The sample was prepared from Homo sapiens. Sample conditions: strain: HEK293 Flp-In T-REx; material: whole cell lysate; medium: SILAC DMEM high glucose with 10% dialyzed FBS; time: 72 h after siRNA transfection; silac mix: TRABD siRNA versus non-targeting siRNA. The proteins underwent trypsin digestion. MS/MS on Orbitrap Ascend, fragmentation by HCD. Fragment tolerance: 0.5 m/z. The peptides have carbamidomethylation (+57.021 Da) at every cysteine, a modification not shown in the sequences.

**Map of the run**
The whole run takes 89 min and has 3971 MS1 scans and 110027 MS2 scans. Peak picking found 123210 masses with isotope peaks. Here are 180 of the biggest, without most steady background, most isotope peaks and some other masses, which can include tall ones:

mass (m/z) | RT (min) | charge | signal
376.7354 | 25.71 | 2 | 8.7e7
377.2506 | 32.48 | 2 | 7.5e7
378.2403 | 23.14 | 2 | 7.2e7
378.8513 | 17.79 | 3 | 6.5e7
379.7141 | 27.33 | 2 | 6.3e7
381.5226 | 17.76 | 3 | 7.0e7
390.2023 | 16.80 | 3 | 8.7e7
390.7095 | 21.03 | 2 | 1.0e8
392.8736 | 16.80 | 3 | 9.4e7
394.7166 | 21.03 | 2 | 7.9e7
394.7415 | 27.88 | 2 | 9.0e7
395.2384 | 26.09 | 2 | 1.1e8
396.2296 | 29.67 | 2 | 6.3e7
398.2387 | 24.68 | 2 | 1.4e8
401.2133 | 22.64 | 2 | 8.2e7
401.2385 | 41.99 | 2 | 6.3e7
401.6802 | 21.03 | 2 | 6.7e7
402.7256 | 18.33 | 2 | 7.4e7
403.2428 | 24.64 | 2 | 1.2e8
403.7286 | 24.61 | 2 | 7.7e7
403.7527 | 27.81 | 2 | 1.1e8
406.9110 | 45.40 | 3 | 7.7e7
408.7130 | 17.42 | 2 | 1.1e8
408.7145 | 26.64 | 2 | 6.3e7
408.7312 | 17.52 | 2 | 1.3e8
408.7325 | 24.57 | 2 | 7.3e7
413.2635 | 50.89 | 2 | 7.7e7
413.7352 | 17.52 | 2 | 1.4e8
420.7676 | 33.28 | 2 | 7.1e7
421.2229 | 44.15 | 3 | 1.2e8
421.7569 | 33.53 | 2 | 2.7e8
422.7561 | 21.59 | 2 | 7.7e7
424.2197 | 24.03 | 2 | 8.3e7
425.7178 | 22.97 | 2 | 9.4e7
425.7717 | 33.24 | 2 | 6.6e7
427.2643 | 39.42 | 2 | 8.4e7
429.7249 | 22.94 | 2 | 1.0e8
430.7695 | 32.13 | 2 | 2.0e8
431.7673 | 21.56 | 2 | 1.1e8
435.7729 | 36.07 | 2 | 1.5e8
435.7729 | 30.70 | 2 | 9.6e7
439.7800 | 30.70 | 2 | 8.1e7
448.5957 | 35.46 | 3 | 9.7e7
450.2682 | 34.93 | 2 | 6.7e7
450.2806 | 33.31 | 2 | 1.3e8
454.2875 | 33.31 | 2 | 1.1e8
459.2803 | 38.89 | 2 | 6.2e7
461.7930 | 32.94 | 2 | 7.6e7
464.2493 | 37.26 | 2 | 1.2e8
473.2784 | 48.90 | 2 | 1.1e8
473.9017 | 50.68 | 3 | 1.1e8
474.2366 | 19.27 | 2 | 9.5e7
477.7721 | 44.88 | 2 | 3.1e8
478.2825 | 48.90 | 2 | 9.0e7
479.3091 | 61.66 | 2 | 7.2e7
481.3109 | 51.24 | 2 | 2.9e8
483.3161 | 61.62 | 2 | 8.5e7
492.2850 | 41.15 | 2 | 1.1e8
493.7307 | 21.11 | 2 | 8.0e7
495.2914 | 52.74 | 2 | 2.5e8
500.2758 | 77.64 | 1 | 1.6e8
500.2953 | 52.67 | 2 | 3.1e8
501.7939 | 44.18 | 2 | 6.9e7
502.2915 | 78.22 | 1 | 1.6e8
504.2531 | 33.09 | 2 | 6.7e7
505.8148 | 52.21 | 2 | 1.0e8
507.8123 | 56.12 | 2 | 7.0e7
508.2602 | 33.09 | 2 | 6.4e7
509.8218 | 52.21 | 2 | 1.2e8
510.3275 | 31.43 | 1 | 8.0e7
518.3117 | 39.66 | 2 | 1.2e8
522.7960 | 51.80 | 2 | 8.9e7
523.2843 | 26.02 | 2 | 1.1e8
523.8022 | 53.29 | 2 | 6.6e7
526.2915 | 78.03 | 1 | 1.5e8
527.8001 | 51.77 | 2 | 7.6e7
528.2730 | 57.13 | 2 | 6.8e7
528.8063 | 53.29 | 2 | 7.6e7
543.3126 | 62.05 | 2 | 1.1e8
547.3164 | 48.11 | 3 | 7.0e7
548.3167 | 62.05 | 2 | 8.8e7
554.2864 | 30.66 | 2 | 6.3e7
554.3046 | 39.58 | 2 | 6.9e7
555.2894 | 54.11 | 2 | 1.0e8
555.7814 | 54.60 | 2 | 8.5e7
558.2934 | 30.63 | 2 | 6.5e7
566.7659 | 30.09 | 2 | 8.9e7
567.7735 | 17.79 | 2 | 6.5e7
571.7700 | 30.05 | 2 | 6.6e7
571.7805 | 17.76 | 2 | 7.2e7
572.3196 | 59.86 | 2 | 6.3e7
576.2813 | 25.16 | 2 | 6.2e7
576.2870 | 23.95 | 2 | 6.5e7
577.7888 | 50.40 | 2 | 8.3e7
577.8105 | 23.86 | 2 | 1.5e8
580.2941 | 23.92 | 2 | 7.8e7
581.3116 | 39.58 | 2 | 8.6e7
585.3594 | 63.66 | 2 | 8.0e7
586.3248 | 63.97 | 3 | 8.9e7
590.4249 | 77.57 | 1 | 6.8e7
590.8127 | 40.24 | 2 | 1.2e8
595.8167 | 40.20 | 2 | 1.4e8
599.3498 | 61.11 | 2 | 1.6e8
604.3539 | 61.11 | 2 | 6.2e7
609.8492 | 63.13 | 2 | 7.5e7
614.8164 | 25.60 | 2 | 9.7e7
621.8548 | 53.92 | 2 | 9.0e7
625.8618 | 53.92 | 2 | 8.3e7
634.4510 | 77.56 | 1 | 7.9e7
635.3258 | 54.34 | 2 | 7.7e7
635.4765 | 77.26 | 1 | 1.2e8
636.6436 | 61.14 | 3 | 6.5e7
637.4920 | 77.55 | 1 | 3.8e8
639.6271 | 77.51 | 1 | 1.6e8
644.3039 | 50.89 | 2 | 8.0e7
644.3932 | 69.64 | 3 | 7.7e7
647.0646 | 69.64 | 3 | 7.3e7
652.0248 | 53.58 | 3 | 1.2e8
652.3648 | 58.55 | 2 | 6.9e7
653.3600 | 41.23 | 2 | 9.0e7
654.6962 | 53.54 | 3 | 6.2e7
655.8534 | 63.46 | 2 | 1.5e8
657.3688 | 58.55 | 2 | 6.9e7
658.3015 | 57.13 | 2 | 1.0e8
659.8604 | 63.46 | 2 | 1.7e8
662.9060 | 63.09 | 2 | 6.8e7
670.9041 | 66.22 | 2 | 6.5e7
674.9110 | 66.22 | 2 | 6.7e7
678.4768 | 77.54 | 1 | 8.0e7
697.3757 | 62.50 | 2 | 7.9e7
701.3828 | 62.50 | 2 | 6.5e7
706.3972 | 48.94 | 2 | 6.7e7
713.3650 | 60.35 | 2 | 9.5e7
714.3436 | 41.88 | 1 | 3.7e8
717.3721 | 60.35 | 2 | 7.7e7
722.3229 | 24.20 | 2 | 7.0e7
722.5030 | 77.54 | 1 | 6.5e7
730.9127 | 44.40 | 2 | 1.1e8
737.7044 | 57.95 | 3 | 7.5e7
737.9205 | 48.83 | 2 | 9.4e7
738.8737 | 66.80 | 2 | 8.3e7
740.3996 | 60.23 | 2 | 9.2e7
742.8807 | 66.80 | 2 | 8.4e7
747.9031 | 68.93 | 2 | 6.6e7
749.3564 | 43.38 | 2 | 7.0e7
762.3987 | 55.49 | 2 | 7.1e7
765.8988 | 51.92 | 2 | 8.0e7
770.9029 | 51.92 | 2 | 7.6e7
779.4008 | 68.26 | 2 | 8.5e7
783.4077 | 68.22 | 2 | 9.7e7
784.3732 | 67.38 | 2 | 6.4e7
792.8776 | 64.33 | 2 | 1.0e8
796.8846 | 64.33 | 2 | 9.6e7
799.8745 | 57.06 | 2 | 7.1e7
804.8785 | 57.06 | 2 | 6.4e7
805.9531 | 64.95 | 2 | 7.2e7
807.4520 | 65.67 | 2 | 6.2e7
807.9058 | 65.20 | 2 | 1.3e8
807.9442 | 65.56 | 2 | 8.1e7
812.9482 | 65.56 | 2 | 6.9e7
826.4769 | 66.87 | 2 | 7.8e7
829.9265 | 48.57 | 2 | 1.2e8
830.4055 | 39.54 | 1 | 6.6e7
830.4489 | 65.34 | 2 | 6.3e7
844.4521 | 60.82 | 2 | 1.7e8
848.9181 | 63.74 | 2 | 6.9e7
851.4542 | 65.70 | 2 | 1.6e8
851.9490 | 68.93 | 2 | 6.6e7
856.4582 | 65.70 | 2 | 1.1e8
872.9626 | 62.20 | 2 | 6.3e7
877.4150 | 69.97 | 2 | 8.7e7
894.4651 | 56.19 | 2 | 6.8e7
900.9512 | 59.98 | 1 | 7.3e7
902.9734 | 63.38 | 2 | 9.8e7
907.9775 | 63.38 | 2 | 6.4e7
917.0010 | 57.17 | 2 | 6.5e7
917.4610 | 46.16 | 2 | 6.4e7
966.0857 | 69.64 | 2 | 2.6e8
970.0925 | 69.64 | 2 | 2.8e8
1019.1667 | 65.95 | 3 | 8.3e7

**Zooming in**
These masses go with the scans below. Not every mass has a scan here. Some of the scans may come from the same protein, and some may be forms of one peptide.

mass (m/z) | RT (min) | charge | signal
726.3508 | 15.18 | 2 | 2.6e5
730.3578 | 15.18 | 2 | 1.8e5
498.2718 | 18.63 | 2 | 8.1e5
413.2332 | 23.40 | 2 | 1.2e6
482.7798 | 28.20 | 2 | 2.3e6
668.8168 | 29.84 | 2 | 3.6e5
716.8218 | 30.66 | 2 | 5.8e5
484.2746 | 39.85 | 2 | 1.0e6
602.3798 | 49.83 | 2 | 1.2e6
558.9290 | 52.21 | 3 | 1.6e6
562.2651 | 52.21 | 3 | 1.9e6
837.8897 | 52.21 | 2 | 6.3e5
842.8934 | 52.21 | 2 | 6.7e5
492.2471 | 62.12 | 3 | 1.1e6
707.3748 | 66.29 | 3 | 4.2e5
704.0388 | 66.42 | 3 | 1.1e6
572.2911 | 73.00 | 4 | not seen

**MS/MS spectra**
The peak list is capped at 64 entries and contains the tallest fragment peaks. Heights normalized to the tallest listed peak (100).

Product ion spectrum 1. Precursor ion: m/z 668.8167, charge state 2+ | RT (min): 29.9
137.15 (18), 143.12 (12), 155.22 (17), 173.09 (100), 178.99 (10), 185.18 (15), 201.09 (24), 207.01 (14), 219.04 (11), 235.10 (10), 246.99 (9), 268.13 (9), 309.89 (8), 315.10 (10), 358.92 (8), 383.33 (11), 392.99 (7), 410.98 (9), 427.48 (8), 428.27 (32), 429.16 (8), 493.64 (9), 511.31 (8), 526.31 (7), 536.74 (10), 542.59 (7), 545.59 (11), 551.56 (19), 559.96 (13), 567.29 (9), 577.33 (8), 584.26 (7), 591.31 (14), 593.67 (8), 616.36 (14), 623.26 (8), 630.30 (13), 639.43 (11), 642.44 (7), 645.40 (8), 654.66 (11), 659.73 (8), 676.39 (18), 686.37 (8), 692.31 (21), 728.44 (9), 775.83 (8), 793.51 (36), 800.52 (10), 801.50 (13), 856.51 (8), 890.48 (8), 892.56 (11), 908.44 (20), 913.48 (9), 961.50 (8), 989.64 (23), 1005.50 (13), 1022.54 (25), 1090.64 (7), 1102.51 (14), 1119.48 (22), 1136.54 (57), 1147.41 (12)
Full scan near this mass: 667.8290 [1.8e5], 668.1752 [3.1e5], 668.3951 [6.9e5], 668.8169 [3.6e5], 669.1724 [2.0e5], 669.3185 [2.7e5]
Rank 1: SINNDTTYCIK[Label:13C(6)15N(2)] (prob. 99%)
From: Endoribonuclease LACTB2 (LACTB2, Q53H82)
Peak assignments: {"a2": 173.09, "y9": 1136.54, "y6": 793.51, "y3": 428.27, "y8": 1022.54, "b2": 201.09, "y9-NH3": 1119.48, "y5": 692.31, "y7": 908.44, "y1-H2O": 137.15, "y1": 155.22, "y4": 591.31, "y8-NH3": 1005.50, "b3": 315.10, "b7-H2O": 728.44, "y2": 268.13, "b6": 645.40, "y7-H2O": 890.48, "parent-H2O^2": 659.73, "b5-H2O": 526.31}

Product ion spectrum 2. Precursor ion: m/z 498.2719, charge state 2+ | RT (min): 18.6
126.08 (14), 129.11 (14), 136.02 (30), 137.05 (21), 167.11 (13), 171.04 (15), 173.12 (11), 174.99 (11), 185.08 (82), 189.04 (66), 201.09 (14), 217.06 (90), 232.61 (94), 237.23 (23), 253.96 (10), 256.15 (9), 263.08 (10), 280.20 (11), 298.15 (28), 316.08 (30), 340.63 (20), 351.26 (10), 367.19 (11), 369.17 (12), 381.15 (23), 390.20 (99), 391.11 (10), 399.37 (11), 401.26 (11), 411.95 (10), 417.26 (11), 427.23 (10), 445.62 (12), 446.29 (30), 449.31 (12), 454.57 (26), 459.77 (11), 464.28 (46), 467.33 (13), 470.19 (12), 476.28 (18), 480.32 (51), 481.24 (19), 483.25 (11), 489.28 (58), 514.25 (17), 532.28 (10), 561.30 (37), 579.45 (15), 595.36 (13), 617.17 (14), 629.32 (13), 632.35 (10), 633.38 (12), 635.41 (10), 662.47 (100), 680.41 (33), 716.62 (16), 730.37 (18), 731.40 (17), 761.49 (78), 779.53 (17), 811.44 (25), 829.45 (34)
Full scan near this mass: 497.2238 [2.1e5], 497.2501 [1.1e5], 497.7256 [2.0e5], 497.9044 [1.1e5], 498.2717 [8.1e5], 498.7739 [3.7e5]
Rank 1: SEVTDLR[Label:13C(6)15N(4)]R[Label:13C(6)15N(4)] (prob. 99%)
From: Keratin, type I cytoskeletal 19 (KRT19, P08727) (or a close relative)
Peak assignments: {"y6^2": 390.20, "b2": 217.06, "y1": 185.08, "a2": 189.04, "parent-H2O^2": 489.28, "y3": 464.28, "y5": 680.41, "y3-H2O": 446.29, "b3": 316.08, "b3-H2O": 298.15, "b7": 811.44, "y5^2": 340.63, "b5-H2O": 514.25, "y6": 779.53, "y4": 579.45, "y1-H2O": 167.11, "b4": 417.26, "b5": 532.28, "y2": 351.26}

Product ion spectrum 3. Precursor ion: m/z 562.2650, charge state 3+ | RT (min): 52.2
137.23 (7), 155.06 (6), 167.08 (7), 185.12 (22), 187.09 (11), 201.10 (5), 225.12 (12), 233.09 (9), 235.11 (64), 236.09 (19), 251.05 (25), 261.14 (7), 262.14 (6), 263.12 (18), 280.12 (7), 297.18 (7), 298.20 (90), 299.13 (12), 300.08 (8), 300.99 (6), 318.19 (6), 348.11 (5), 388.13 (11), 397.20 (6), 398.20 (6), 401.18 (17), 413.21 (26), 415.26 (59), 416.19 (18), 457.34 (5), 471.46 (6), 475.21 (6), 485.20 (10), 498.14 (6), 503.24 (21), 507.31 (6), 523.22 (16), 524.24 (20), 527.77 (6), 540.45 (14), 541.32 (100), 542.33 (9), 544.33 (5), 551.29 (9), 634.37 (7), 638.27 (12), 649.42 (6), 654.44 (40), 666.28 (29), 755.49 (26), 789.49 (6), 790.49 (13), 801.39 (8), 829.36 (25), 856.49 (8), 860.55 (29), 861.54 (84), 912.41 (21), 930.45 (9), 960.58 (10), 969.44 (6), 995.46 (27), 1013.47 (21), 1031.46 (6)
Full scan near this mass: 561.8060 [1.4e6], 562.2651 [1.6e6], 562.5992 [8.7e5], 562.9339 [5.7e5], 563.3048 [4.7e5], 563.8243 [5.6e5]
Rank 1: DYSHYYTTIQDLR[Label:13C(6)15N(4)] (prob. 99%)
From: Keratin, type I cytoskeletal 19 (KRT19, P08727) (or a close relative)
Peak assignments: {"y4": 541.32, "y2": 298.20, "b6^2": 415.26, "y5": 654.44, "b5": 666.28, "y3": 413.21, "y6": 755.49, "a2": 251.05, "b6": 829.36, "y1": 185.12, "b4": 503.24, "b7-H2O": 912.41, "b8-H2O": 1013.47, "y12^3 or y4-NH3": 524.24, "a5": 638.27, "b4-H2O": 485.20, "y4 M+1": 542.33, "b7": 930.45, "y7": 856.49, "y1-H2O": 167.08, "b2-H2O": 261.14, "b8-H2O^2": 507.31, "a4": 475.21, "b8": 1031.46, "b3-H2O": 348.11}

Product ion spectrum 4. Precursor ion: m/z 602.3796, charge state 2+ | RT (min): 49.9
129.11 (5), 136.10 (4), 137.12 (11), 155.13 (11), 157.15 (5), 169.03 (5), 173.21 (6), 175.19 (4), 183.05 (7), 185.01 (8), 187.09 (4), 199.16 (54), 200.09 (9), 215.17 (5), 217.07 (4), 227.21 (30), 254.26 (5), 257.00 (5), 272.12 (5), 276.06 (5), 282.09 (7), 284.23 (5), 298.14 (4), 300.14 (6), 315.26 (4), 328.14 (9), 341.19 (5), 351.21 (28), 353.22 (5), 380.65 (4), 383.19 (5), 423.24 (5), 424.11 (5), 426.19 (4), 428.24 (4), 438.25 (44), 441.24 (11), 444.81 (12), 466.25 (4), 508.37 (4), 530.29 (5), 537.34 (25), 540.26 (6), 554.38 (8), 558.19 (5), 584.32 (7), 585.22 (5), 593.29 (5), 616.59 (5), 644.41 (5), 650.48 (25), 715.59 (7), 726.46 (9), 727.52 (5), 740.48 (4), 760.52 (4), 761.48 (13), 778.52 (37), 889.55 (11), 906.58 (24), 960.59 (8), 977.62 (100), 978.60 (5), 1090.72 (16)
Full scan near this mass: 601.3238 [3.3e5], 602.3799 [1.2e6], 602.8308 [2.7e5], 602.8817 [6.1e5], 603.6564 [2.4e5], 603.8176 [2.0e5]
Rank 1: LLAQQLVSPVK[Label:13C(6)15N(2)] (prob. 99%)
From: Malonyl-CoA-acyl carrier protein transacylase, mitochondrial (MCAT, Q8IVS2)
Peak assignments: {"y9": 977.62, "a2": 199.16, "y4": 438.25, "y7": 778.52, "b2": 227.21, "y3": 351.21, "y6": 650.48, "y5": 537.34, "y8": 906.58, "y10": 1090.72, "y7-NH3": 761.48, "y8-H2O^2": 444.81, "y1-H2O": 137.12, "y8-NH3": 889.55, "y1": 155.13, "y9-NH3": 960.59, "b5": 554.38, "y9 M+1": 978.60, "y2": 254.26, "b3": 298.14, "b4": 426.19, "y7-H2O": 760.52}

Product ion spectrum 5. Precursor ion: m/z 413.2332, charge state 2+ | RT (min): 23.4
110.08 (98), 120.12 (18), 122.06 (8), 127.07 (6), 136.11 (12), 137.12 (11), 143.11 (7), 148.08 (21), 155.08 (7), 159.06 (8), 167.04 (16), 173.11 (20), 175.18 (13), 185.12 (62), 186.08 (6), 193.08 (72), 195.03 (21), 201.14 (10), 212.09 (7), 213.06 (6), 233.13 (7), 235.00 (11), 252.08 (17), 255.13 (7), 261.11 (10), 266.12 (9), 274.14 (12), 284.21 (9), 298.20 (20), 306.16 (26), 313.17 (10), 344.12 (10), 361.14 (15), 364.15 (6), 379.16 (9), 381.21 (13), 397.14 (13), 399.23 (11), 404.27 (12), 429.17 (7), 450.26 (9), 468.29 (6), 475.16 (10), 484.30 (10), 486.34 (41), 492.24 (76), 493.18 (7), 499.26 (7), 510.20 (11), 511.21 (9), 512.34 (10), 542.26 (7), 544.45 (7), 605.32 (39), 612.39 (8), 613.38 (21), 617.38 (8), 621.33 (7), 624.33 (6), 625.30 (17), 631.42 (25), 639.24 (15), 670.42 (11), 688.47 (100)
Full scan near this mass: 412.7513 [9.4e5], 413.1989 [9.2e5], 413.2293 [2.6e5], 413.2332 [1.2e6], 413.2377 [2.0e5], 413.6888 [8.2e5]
Rank 1: HGSFLVR[Label:13C(6)15N(4)] (prob. 99%)
From: Tyrosine-protein phosphatase non-receptor type 11 (PTPN11, Q06124)
Peak assignments: {"y6": 688.47, "y1": 185.12, "y5": 631.42, "b2": 195.03, "y5-H2O or a6": 613.38, "immonium F": 120.12, "a2 or y1-H2O": 167.04, "y3": 397.14, "parent-H2O^2": 404.27, "y6-H2O": 670.42, "y2-H2O": 266.12, "y2": 284.21, "b4": 429.17, "y4": 544.45, "b5": 542.26}

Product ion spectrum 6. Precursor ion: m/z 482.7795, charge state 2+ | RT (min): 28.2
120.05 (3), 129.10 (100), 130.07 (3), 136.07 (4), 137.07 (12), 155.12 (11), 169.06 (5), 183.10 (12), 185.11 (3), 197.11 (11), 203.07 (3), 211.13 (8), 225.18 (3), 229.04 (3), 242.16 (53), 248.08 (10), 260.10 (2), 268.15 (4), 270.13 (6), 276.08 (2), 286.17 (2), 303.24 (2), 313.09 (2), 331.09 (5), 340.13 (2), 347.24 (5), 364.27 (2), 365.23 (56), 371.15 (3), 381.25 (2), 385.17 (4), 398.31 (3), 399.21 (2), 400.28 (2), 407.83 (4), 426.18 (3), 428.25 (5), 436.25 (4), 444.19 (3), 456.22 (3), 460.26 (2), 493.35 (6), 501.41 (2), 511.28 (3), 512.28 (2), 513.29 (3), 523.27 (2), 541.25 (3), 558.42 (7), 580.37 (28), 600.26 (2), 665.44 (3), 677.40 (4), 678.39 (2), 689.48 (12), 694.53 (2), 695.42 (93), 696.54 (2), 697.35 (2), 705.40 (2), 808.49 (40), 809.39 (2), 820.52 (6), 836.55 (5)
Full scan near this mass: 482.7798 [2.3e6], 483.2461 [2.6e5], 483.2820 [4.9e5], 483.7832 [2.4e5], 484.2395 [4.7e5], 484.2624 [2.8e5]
Rank 1: VIGR[Label:13C(6)15N(4)]SATDK[Label:13C(6)15N(2)] (prob. 55%); alternatively IHNVGSPLK (prob. 5%)
More than one peptide fits the precursor and some of the fragments.
From: Integrator complex subunit 7 (INTS7, Q9NVH2), if the peptide is right
Peak assignments, taking the likeliest candidate: {"y6 or b7": 695.42, "a3": 242.16, "y1-H2O": 137.07, "y1": 155.12, "b4": 436.25, "y5-H2O": 511.28, "y3": 371.15, "a2": 185.11, "b5": 523.27}

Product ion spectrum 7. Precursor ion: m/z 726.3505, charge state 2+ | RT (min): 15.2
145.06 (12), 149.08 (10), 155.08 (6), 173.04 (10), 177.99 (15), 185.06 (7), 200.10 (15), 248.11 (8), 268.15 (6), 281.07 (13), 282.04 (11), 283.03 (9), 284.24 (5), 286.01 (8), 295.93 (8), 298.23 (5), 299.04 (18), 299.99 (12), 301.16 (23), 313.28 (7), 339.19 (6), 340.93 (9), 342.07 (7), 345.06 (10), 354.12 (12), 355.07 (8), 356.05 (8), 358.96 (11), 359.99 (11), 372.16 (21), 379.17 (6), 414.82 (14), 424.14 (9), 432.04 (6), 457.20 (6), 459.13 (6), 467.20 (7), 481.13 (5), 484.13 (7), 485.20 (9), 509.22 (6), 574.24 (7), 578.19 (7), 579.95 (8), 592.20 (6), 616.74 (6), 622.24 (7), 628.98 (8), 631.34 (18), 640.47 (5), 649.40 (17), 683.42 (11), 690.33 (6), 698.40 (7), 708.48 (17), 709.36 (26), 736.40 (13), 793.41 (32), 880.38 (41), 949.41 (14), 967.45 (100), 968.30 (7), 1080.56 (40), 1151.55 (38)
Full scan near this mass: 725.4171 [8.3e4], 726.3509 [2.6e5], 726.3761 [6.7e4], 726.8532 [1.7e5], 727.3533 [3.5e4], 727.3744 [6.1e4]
Rank 1: TAQALSSGSGSQETK (prob. 99%)
From: Serine/threonine-protein kinase OSR1 (OXSR1, O95747)
Peak assignments: {"y10": 967.45, "y9": 880.38, "y11": 1080.56, "y12": 1151.55, "y8": 793.41, "b3": 301.16, "b4": 372.16, "y6": 649.40, "y10-H2O": 949.41, "y7": 736.40, "a2": 145.06, "b4-H2O": 354.12, "b2": 173.04, "b5": 485.20, "y2": 248.11, "b5-H2O": 467.20, "y10 M+1": 968.30, "b8-H2O": 698.40, "y5-H2O": 574.24, "a5": 457.20, "y5": 592.20, "b2-H2O": 155.08, "y13^2": 640.47}

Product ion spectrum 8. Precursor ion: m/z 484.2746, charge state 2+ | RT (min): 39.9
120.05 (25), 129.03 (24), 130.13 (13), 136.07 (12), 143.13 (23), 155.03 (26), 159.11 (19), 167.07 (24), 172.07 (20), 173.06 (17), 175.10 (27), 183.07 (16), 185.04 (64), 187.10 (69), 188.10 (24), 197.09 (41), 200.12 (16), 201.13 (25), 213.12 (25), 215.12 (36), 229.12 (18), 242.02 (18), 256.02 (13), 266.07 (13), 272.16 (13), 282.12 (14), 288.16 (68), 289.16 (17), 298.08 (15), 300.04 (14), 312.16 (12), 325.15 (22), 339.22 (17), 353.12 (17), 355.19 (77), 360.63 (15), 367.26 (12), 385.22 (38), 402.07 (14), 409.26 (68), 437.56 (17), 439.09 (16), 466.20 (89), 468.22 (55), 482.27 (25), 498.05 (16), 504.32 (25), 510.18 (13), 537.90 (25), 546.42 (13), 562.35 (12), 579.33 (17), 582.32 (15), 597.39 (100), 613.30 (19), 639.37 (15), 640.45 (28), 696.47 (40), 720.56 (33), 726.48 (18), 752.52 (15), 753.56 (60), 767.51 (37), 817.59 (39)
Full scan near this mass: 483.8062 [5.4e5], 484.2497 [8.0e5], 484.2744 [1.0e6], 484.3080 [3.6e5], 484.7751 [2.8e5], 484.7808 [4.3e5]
Rank 1: EAAVELLGR[Label:13C(6)15N(4)] (prob. 99%)
From: Nipped-B-like protein (NIPBL, Q6KC79)
Peak assignments: {"y5": 597.39, "y3": 355.19, "y1": 185.04, "y4": 468.22, "y6": 696.47, "y7": 767.51, "b2": 201.13, "b5-H2O": 482.27, "b6": 613.30, "b7": 726.48, "y5-H2O": 579.33, "b4-H2O": 353.12, "b2-H2O": 183.07, "b3": 272.16}

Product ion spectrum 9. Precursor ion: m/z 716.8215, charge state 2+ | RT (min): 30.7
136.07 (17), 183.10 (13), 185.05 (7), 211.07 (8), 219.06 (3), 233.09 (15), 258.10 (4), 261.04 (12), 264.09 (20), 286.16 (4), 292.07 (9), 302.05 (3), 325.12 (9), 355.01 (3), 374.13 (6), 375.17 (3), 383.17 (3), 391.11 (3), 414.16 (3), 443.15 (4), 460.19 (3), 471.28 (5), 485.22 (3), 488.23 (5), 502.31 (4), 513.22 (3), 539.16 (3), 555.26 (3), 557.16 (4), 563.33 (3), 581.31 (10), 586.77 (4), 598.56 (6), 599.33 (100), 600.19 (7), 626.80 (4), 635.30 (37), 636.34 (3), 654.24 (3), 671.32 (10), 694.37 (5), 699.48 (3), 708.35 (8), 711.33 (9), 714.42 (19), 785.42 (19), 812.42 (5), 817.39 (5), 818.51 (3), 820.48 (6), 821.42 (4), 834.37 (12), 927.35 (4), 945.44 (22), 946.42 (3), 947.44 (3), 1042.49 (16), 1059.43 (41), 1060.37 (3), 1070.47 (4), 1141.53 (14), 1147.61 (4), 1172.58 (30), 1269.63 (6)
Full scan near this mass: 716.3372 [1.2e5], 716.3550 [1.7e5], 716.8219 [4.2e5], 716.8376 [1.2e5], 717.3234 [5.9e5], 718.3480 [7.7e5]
Rank 1: YPLNCADPTSER[Label:13C(6)15N(4)] (prob. 99%)
From: Tyrosine-protein phosphatase non-receptor type 11 (PTPN11, Q06124)
Peak assignments: {"y5": 599.33, "y9": 1059.43, "y11^2": 635.30, "y10": 1172.58, "y8": 945.44, "y7": 785.42, "y6": 714.42, "y9-NH3": 1042.49, "a2": 233.09, "b7": 834.37, "b2": 261.04, "y5-H2O": 581.31, "y5 M+1": 600.19, "y1": 185.05, "b3": 374.13, "y11": 1269.63, "b4": 488.23, "b4-NH3": 471.28, "b7-NH3": 817.39, "y4": 502.31, "y8-H2O": 927.35, "y10^2": 586.77, "y4-NH3": 485.22, "y8 M+1": 946.42, "y9 M+1": 1060.37, "y3-H2O": 383.17, "a4": 460.19, "b7-NH3 M+1": 818.51}

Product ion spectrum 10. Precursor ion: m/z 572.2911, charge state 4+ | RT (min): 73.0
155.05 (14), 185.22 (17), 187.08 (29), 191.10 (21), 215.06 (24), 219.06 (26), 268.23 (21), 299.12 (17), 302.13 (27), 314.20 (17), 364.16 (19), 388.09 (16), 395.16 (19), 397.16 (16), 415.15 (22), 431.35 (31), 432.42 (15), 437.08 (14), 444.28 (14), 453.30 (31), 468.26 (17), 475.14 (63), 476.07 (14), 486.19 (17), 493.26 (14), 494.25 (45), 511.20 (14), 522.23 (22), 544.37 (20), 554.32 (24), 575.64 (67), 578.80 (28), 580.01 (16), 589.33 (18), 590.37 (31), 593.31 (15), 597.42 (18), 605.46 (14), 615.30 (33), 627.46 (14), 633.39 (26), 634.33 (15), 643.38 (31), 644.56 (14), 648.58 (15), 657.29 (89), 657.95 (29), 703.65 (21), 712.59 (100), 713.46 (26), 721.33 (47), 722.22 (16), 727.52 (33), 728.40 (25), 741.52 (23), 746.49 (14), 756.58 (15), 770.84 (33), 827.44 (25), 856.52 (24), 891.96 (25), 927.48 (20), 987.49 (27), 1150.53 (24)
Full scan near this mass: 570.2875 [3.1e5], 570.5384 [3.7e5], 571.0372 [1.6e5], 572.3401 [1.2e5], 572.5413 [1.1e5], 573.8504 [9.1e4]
Rank 1: FATLAELVQYYMEHHGQLK[Label:13C(6)15N(2)] (prob. 99%)
From: Tyrosine-protein phosphatase non-receptor type 11 (PTPN11, Q06124)
Peak assignments: {"y10^2": 657.29, "y9^2": 575.64, "y11^2": 721.33, "y8^2": 494.25, "y12^2": 770.84, "b6-H2O": 615.30, "y6": 727.52, "y4": 453.30, "y5": 590.37, "y8": 987.49, "b3-H2O": 302.13, "b2": 219.06, "b6": 633.39, "y14^2": 891.96, "y13^2 or b8-H2O": 827.44, "y9": 1150.53, "y7": 856.52, "y2": 268.23, "a2": 191.10, "y15^2": 927.48, "b7": 746.49, "y1": 155.05}

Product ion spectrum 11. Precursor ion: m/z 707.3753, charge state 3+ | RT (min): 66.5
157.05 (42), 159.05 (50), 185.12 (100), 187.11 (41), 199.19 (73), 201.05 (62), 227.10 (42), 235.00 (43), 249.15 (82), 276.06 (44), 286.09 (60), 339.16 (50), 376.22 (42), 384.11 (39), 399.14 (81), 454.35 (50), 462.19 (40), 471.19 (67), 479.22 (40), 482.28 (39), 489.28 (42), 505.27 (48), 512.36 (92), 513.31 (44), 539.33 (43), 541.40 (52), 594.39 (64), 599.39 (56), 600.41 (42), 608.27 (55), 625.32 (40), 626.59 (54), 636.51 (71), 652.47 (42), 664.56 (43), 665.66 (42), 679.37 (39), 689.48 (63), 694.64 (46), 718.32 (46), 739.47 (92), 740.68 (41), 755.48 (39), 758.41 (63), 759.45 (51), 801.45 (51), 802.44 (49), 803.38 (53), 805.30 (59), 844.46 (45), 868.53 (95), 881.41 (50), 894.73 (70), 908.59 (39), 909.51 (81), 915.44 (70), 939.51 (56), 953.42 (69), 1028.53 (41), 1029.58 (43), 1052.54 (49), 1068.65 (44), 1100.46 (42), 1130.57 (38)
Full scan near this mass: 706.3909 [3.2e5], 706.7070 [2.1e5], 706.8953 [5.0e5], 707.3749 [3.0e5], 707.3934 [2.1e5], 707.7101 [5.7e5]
Rank 1: WFHPNITGVEAENLLLTR[Label:13C(6)15N(4)] (prob. 99%)
From: Tyrosine-protein phosphatase non-receptor type 11 (PTPN11, Q06124)
Peak assignments: {"y1": 185.12, "y7": 868.53, "y4": 512.36, "y6": 739.47, "y3": 399.14, "b8": 953.42, "b3": 471.19, "y2": 286.09, "y8": 939.51, "immonium W": 159.05, "b9": 1052.54, "y9": 1068.65, "y5": 625.32}

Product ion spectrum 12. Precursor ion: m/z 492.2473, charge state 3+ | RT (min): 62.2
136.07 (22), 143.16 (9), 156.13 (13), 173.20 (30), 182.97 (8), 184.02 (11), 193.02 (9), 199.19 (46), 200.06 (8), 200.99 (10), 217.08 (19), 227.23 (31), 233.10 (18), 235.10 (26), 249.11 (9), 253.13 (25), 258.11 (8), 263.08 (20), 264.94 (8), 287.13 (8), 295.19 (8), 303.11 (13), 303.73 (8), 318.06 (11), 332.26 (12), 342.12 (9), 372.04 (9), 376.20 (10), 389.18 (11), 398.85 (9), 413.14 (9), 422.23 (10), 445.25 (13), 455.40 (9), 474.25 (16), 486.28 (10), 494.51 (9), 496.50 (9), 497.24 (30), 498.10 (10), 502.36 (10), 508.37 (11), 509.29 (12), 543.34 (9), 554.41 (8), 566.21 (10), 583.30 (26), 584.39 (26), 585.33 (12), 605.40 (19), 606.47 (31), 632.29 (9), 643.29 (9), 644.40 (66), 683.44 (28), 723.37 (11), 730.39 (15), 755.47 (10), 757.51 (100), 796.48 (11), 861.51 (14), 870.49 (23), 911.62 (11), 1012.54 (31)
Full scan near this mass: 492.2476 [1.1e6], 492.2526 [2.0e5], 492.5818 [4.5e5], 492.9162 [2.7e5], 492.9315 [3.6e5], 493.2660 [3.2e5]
Rank 1: FDSLTDLVEHYK[Label:13C(6)15N(2)] (prob. 99%)
From: Tyrosine-protein phosphatase non-receptor type 11 (PTPN11, Q06124)
Peak assignments: {"y8": 1012.54, "y10^2": 606.47, "y5": 683.44, "a2": 235.10, "y4": 584.39, "immonium Y": 136.07, "b2": 263.08, "b4-H2O": 445.25, "y4 M+1": 585.33, "y2": 318.06, "y7": 911.62, "y6": 796.48, "y9^3": 376.20, "y6^2": 398.85, "y3": 455.40}

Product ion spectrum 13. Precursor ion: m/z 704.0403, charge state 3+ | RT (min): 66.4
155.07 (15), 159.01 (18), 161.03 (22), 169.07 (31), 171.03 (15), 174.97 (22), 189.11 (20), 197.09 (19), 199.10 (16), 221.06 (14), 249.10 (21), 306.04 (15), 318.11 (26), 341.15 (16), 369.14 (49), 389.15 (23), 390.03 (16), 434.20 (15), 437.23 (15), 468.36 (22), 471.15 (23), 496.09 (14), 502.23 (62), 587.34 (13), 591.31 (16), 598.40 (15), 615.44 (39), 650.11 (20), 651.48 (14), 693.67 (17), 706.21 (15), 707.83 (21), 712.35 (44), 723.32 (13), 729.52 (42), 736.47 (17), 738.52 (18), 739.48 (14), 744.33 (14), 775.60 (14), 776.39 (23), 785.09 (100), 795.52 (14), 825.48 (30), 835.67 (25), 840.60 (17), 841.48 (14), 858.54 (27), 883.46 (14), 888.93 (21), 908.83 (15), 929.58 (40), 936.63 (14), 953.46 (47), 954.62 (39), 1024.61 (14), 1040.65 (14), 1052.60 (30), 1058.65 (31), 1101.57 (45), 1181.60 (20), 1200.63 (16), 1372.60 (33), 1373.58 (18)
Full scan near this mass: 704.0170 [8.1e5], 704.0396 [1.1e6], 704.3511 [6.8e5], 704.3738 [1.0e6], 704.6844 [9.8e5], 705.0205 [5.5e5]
Compared with scan 11, the neutral mass is about 10.01 Da lighter. Recurring here: scan 11's b3, b8 and b9. Shifted by that mass: scan 11's y4 to 502.23, y5 to 615.44, y6 to 729.52, y7 to 858.54, y8 to 929.58.
Rank 1: WFHPNITGVEAENLLLTR (prob. 99%)
From: Tyrosine-protein phosphatase non-receptor type 11 (PTPN11, Q06124)
Peak assignments: {"y4": 502.23, "b8": 953.46, "y6": 729.52, "y8": 929.58, "y5": 615.44, "y9": 1058.65, "b9": 1052.60, "y7": 858.54, "b3": 471.15, "y16^2": 888.93, "b10": 1181.60, "y7-H2O": 840.60, "b10^2": 591.31, "y5-NH3": 598.40, "b6": 795.52}

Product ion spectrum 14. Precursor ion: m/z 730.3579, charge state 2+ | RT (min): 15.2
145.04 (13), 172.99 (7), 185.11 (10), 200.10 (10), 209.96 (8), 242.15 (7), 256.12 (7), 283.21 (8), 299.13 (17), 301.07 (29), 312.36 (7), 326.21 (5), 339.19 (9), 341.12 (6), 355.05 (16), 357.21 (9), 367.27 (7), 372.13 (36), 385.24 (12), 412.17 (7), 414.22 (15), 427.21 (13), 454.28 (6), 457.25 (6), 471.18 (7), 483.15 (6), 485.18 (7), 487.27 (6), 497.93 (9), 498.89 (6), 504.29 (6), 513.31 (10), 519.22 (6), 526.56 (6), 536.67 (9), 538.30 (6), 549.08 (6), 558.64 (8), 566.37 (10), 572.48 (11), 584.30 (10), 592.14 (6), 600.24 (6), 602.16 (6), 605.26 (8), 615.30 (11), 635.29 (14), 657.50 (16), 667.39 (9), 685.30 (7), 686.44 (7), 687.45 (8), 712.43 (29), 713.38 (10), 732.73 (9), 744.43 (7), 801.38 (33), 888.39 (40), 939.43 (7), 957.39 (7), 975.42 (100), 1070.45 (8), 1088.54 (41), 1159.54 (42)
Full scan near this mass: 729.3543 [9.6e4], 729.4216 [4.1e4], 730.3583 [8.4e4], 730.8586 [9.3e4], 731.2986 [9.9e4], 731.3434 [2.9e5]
Compared with scan 7, the neutral mass is about 8.01 Da heavier. Shared peaks include scan 7's b2, b3, b4 and b5. Moved by the same mass: scan 7's y2 to 256.12, y5 to 600.24, y6 to 657.50, y7 to 744.43, y8 to 801.38.
Rank 1: TAQALSSGSGSQETK[Label:13C(6)15N(2)] (prob. 99%)
From: Serine/threonine-protein kinase OSR1 (OXSR1, O95747)
Peak assignments: {"y10": 975.42, "y12": 1159.54, "y11": 1088.54, "y9": 888.39, "b4": 372.13, "y8": 801.38, "b3": 301.07, "b4-NH3": 355.05, "y6": 657.50, "y13-H2O^2": 635.29, "a2": 145.04, "y3": 385.24, "b6": 572.48, "y4": 513.31, "y11-H2O": 1070.45, "b3-H2O": 283.21, "b5": 485.18, "y7": 744.43, "y10-H2O": 957.39, "y2": 256.12, "b2": 172.99, "y3-H2O": 367.27, "y5": 600.24, "a5": 457.25}

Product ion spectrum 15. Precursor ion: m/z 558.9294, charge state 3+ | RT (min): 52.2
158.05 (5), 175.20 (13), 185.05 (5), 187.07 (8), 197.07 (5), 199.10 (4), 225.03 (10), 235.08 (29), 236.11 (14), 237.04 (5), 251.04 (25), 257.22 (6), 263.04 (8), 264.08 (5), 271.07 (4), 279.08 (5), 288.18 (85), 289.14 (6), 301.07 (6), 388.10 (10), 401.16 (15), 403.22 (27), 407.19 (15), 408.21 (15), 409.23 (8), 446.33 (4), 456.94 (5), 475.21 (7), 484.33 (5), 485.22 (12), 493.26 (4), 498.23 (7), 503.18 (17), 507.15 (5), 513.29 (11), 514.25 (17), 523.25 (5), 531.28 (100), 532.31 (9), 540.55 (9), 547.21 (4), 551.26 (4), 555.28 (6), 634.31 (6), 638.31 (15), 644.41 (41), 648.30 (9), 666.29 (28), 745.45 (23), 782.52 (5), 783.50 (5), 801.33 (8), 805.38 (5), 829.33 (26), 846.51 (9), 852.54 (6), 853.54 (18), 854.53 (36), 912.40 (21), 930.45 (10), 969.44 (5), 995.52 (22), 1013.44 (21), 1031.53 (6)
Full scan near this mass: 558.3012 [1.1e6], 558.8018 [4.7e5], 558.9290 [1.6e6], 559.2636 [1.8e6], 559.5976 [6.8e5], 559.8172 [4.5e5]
Against scan 3, the neutral mass is about 10.01 Da lighter. Recurring here: scan 3's b4, b5, b6, b7 and b8. Shifted by that mass: scan 3's y1 to 175.20, y2 to 288.18, y3 to 403.22, y4 to 531.28, y5 to 644.41.
Rank 1: DYSHYYTTIQDLR (prob. 99%)
From: Keratin, type I cytoskeletal 19 (KRT19, P08727) (or a close relative)
Peak assignments: {"y4": 531.28, "y2": 288.18, "y5": 644.41, "b5": 666.29, "y3": 403.22, "b6": 829.33, "a2": 251.04, "y6": 745.45, "b8-H2O": 1013.44, "b7-H2O": 912.40, "b4": 503.18, "y4-NH3": 514.25, "a5": 638.31, "y1": 175.20, "b4-H2O": 485.22, "y4-H2O": 513.29, "b7": 930.45, "y4 M+1": 532.31, "y7": 846.51, "b5-H2O": 648.30, "a4": 475.21, "b8": 1031.53, "b2": 279.08}

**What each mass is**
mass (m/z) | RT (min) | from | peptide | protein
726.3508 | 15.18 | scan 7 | TAQALSSGSGSQETK | OXSR1
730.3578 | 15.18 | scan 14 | TAQALSSGSGSQETK[Label:13C(6)15N(2)] | OXSR1
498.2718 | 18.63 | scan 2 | SEVTDLR[Label:13C(6)15N(4)]R[Label:13C(6)15N(4)] | KRT19 (or a close relative)
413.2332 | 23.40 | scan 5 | HGSFLVR[Label:13C(6)15N(4)] | PTPN11
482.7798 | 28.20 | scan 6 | VIGR[Label:13C(6)15N(4)]SATDK[Label:13C(6)15N(2)] (uncertain) | INTS7, if the peptide is right
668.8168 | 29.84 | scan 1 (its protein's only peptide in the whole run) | SINNDTTYCIK[Label:13C(6)15N(2)] | LACTB2 (rests on one peptide)
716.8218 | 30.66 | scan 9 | YPLNCADPTSER[Label:13C(6)15N(4)] | PTPN11
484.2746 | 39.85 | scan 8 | EAAVELLGR[Label:13C(6)15N(4)] | NIPBL
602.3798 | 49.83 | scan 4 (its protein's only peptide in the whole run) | LLAQQLVSPVK[Label:13C(6)15N(2)] | MCAT (rests on one peptide)
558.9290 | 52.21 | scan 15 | DYSHYYTTIQDLR | KRT19 (or a close relative)
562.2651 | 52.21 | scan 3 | DYSHYYTTIQDLR[Label:13C(6)15N(4)] | KRT19 (or a close relative)
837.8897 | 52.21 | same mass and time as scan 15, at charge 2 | DYSHYYTTIQDLR | KRT19 (or a close relative)
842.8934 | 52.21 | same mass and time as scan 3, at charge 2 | DYSHYYTTIQDLR[Label:13C(6)15N(4)] | KRT19 (or a close relative)
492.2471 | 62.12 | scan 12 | FDSLTDLVEHYK[Label:13C(6)15N(2)] | PTPN11
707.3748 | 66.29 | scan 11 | WFHPNITGVEAENLLLTR[Label:13C(6)15N(4)] | PTPN11
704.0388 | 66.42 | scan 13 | WFHPNITGVEAENLLLTR | PTPN11
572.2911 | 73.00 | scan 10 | FATLAELVQYYMEHHGQLK[Label:13C(6)15N(2)] | PTPN11

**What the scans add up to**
- Scans 2, 3 and 15: 2 peptides of Keratin, type I cytoskeletal 19 (KRT19, P08727). These scans cover residues 126-138 and 294-301 of its 400 residues. 1 of the peptides could also come from a close relative.
- Scans 5, 9, 10, 11, 12 and 13: 5 peptides of Tyrosine-protein phosphatase non-receptor type 11 (PTPN11, Q06124). These scans cover residues 6-23, 71-89, 100-111, 132-138 and 187-198 of its 593 residues.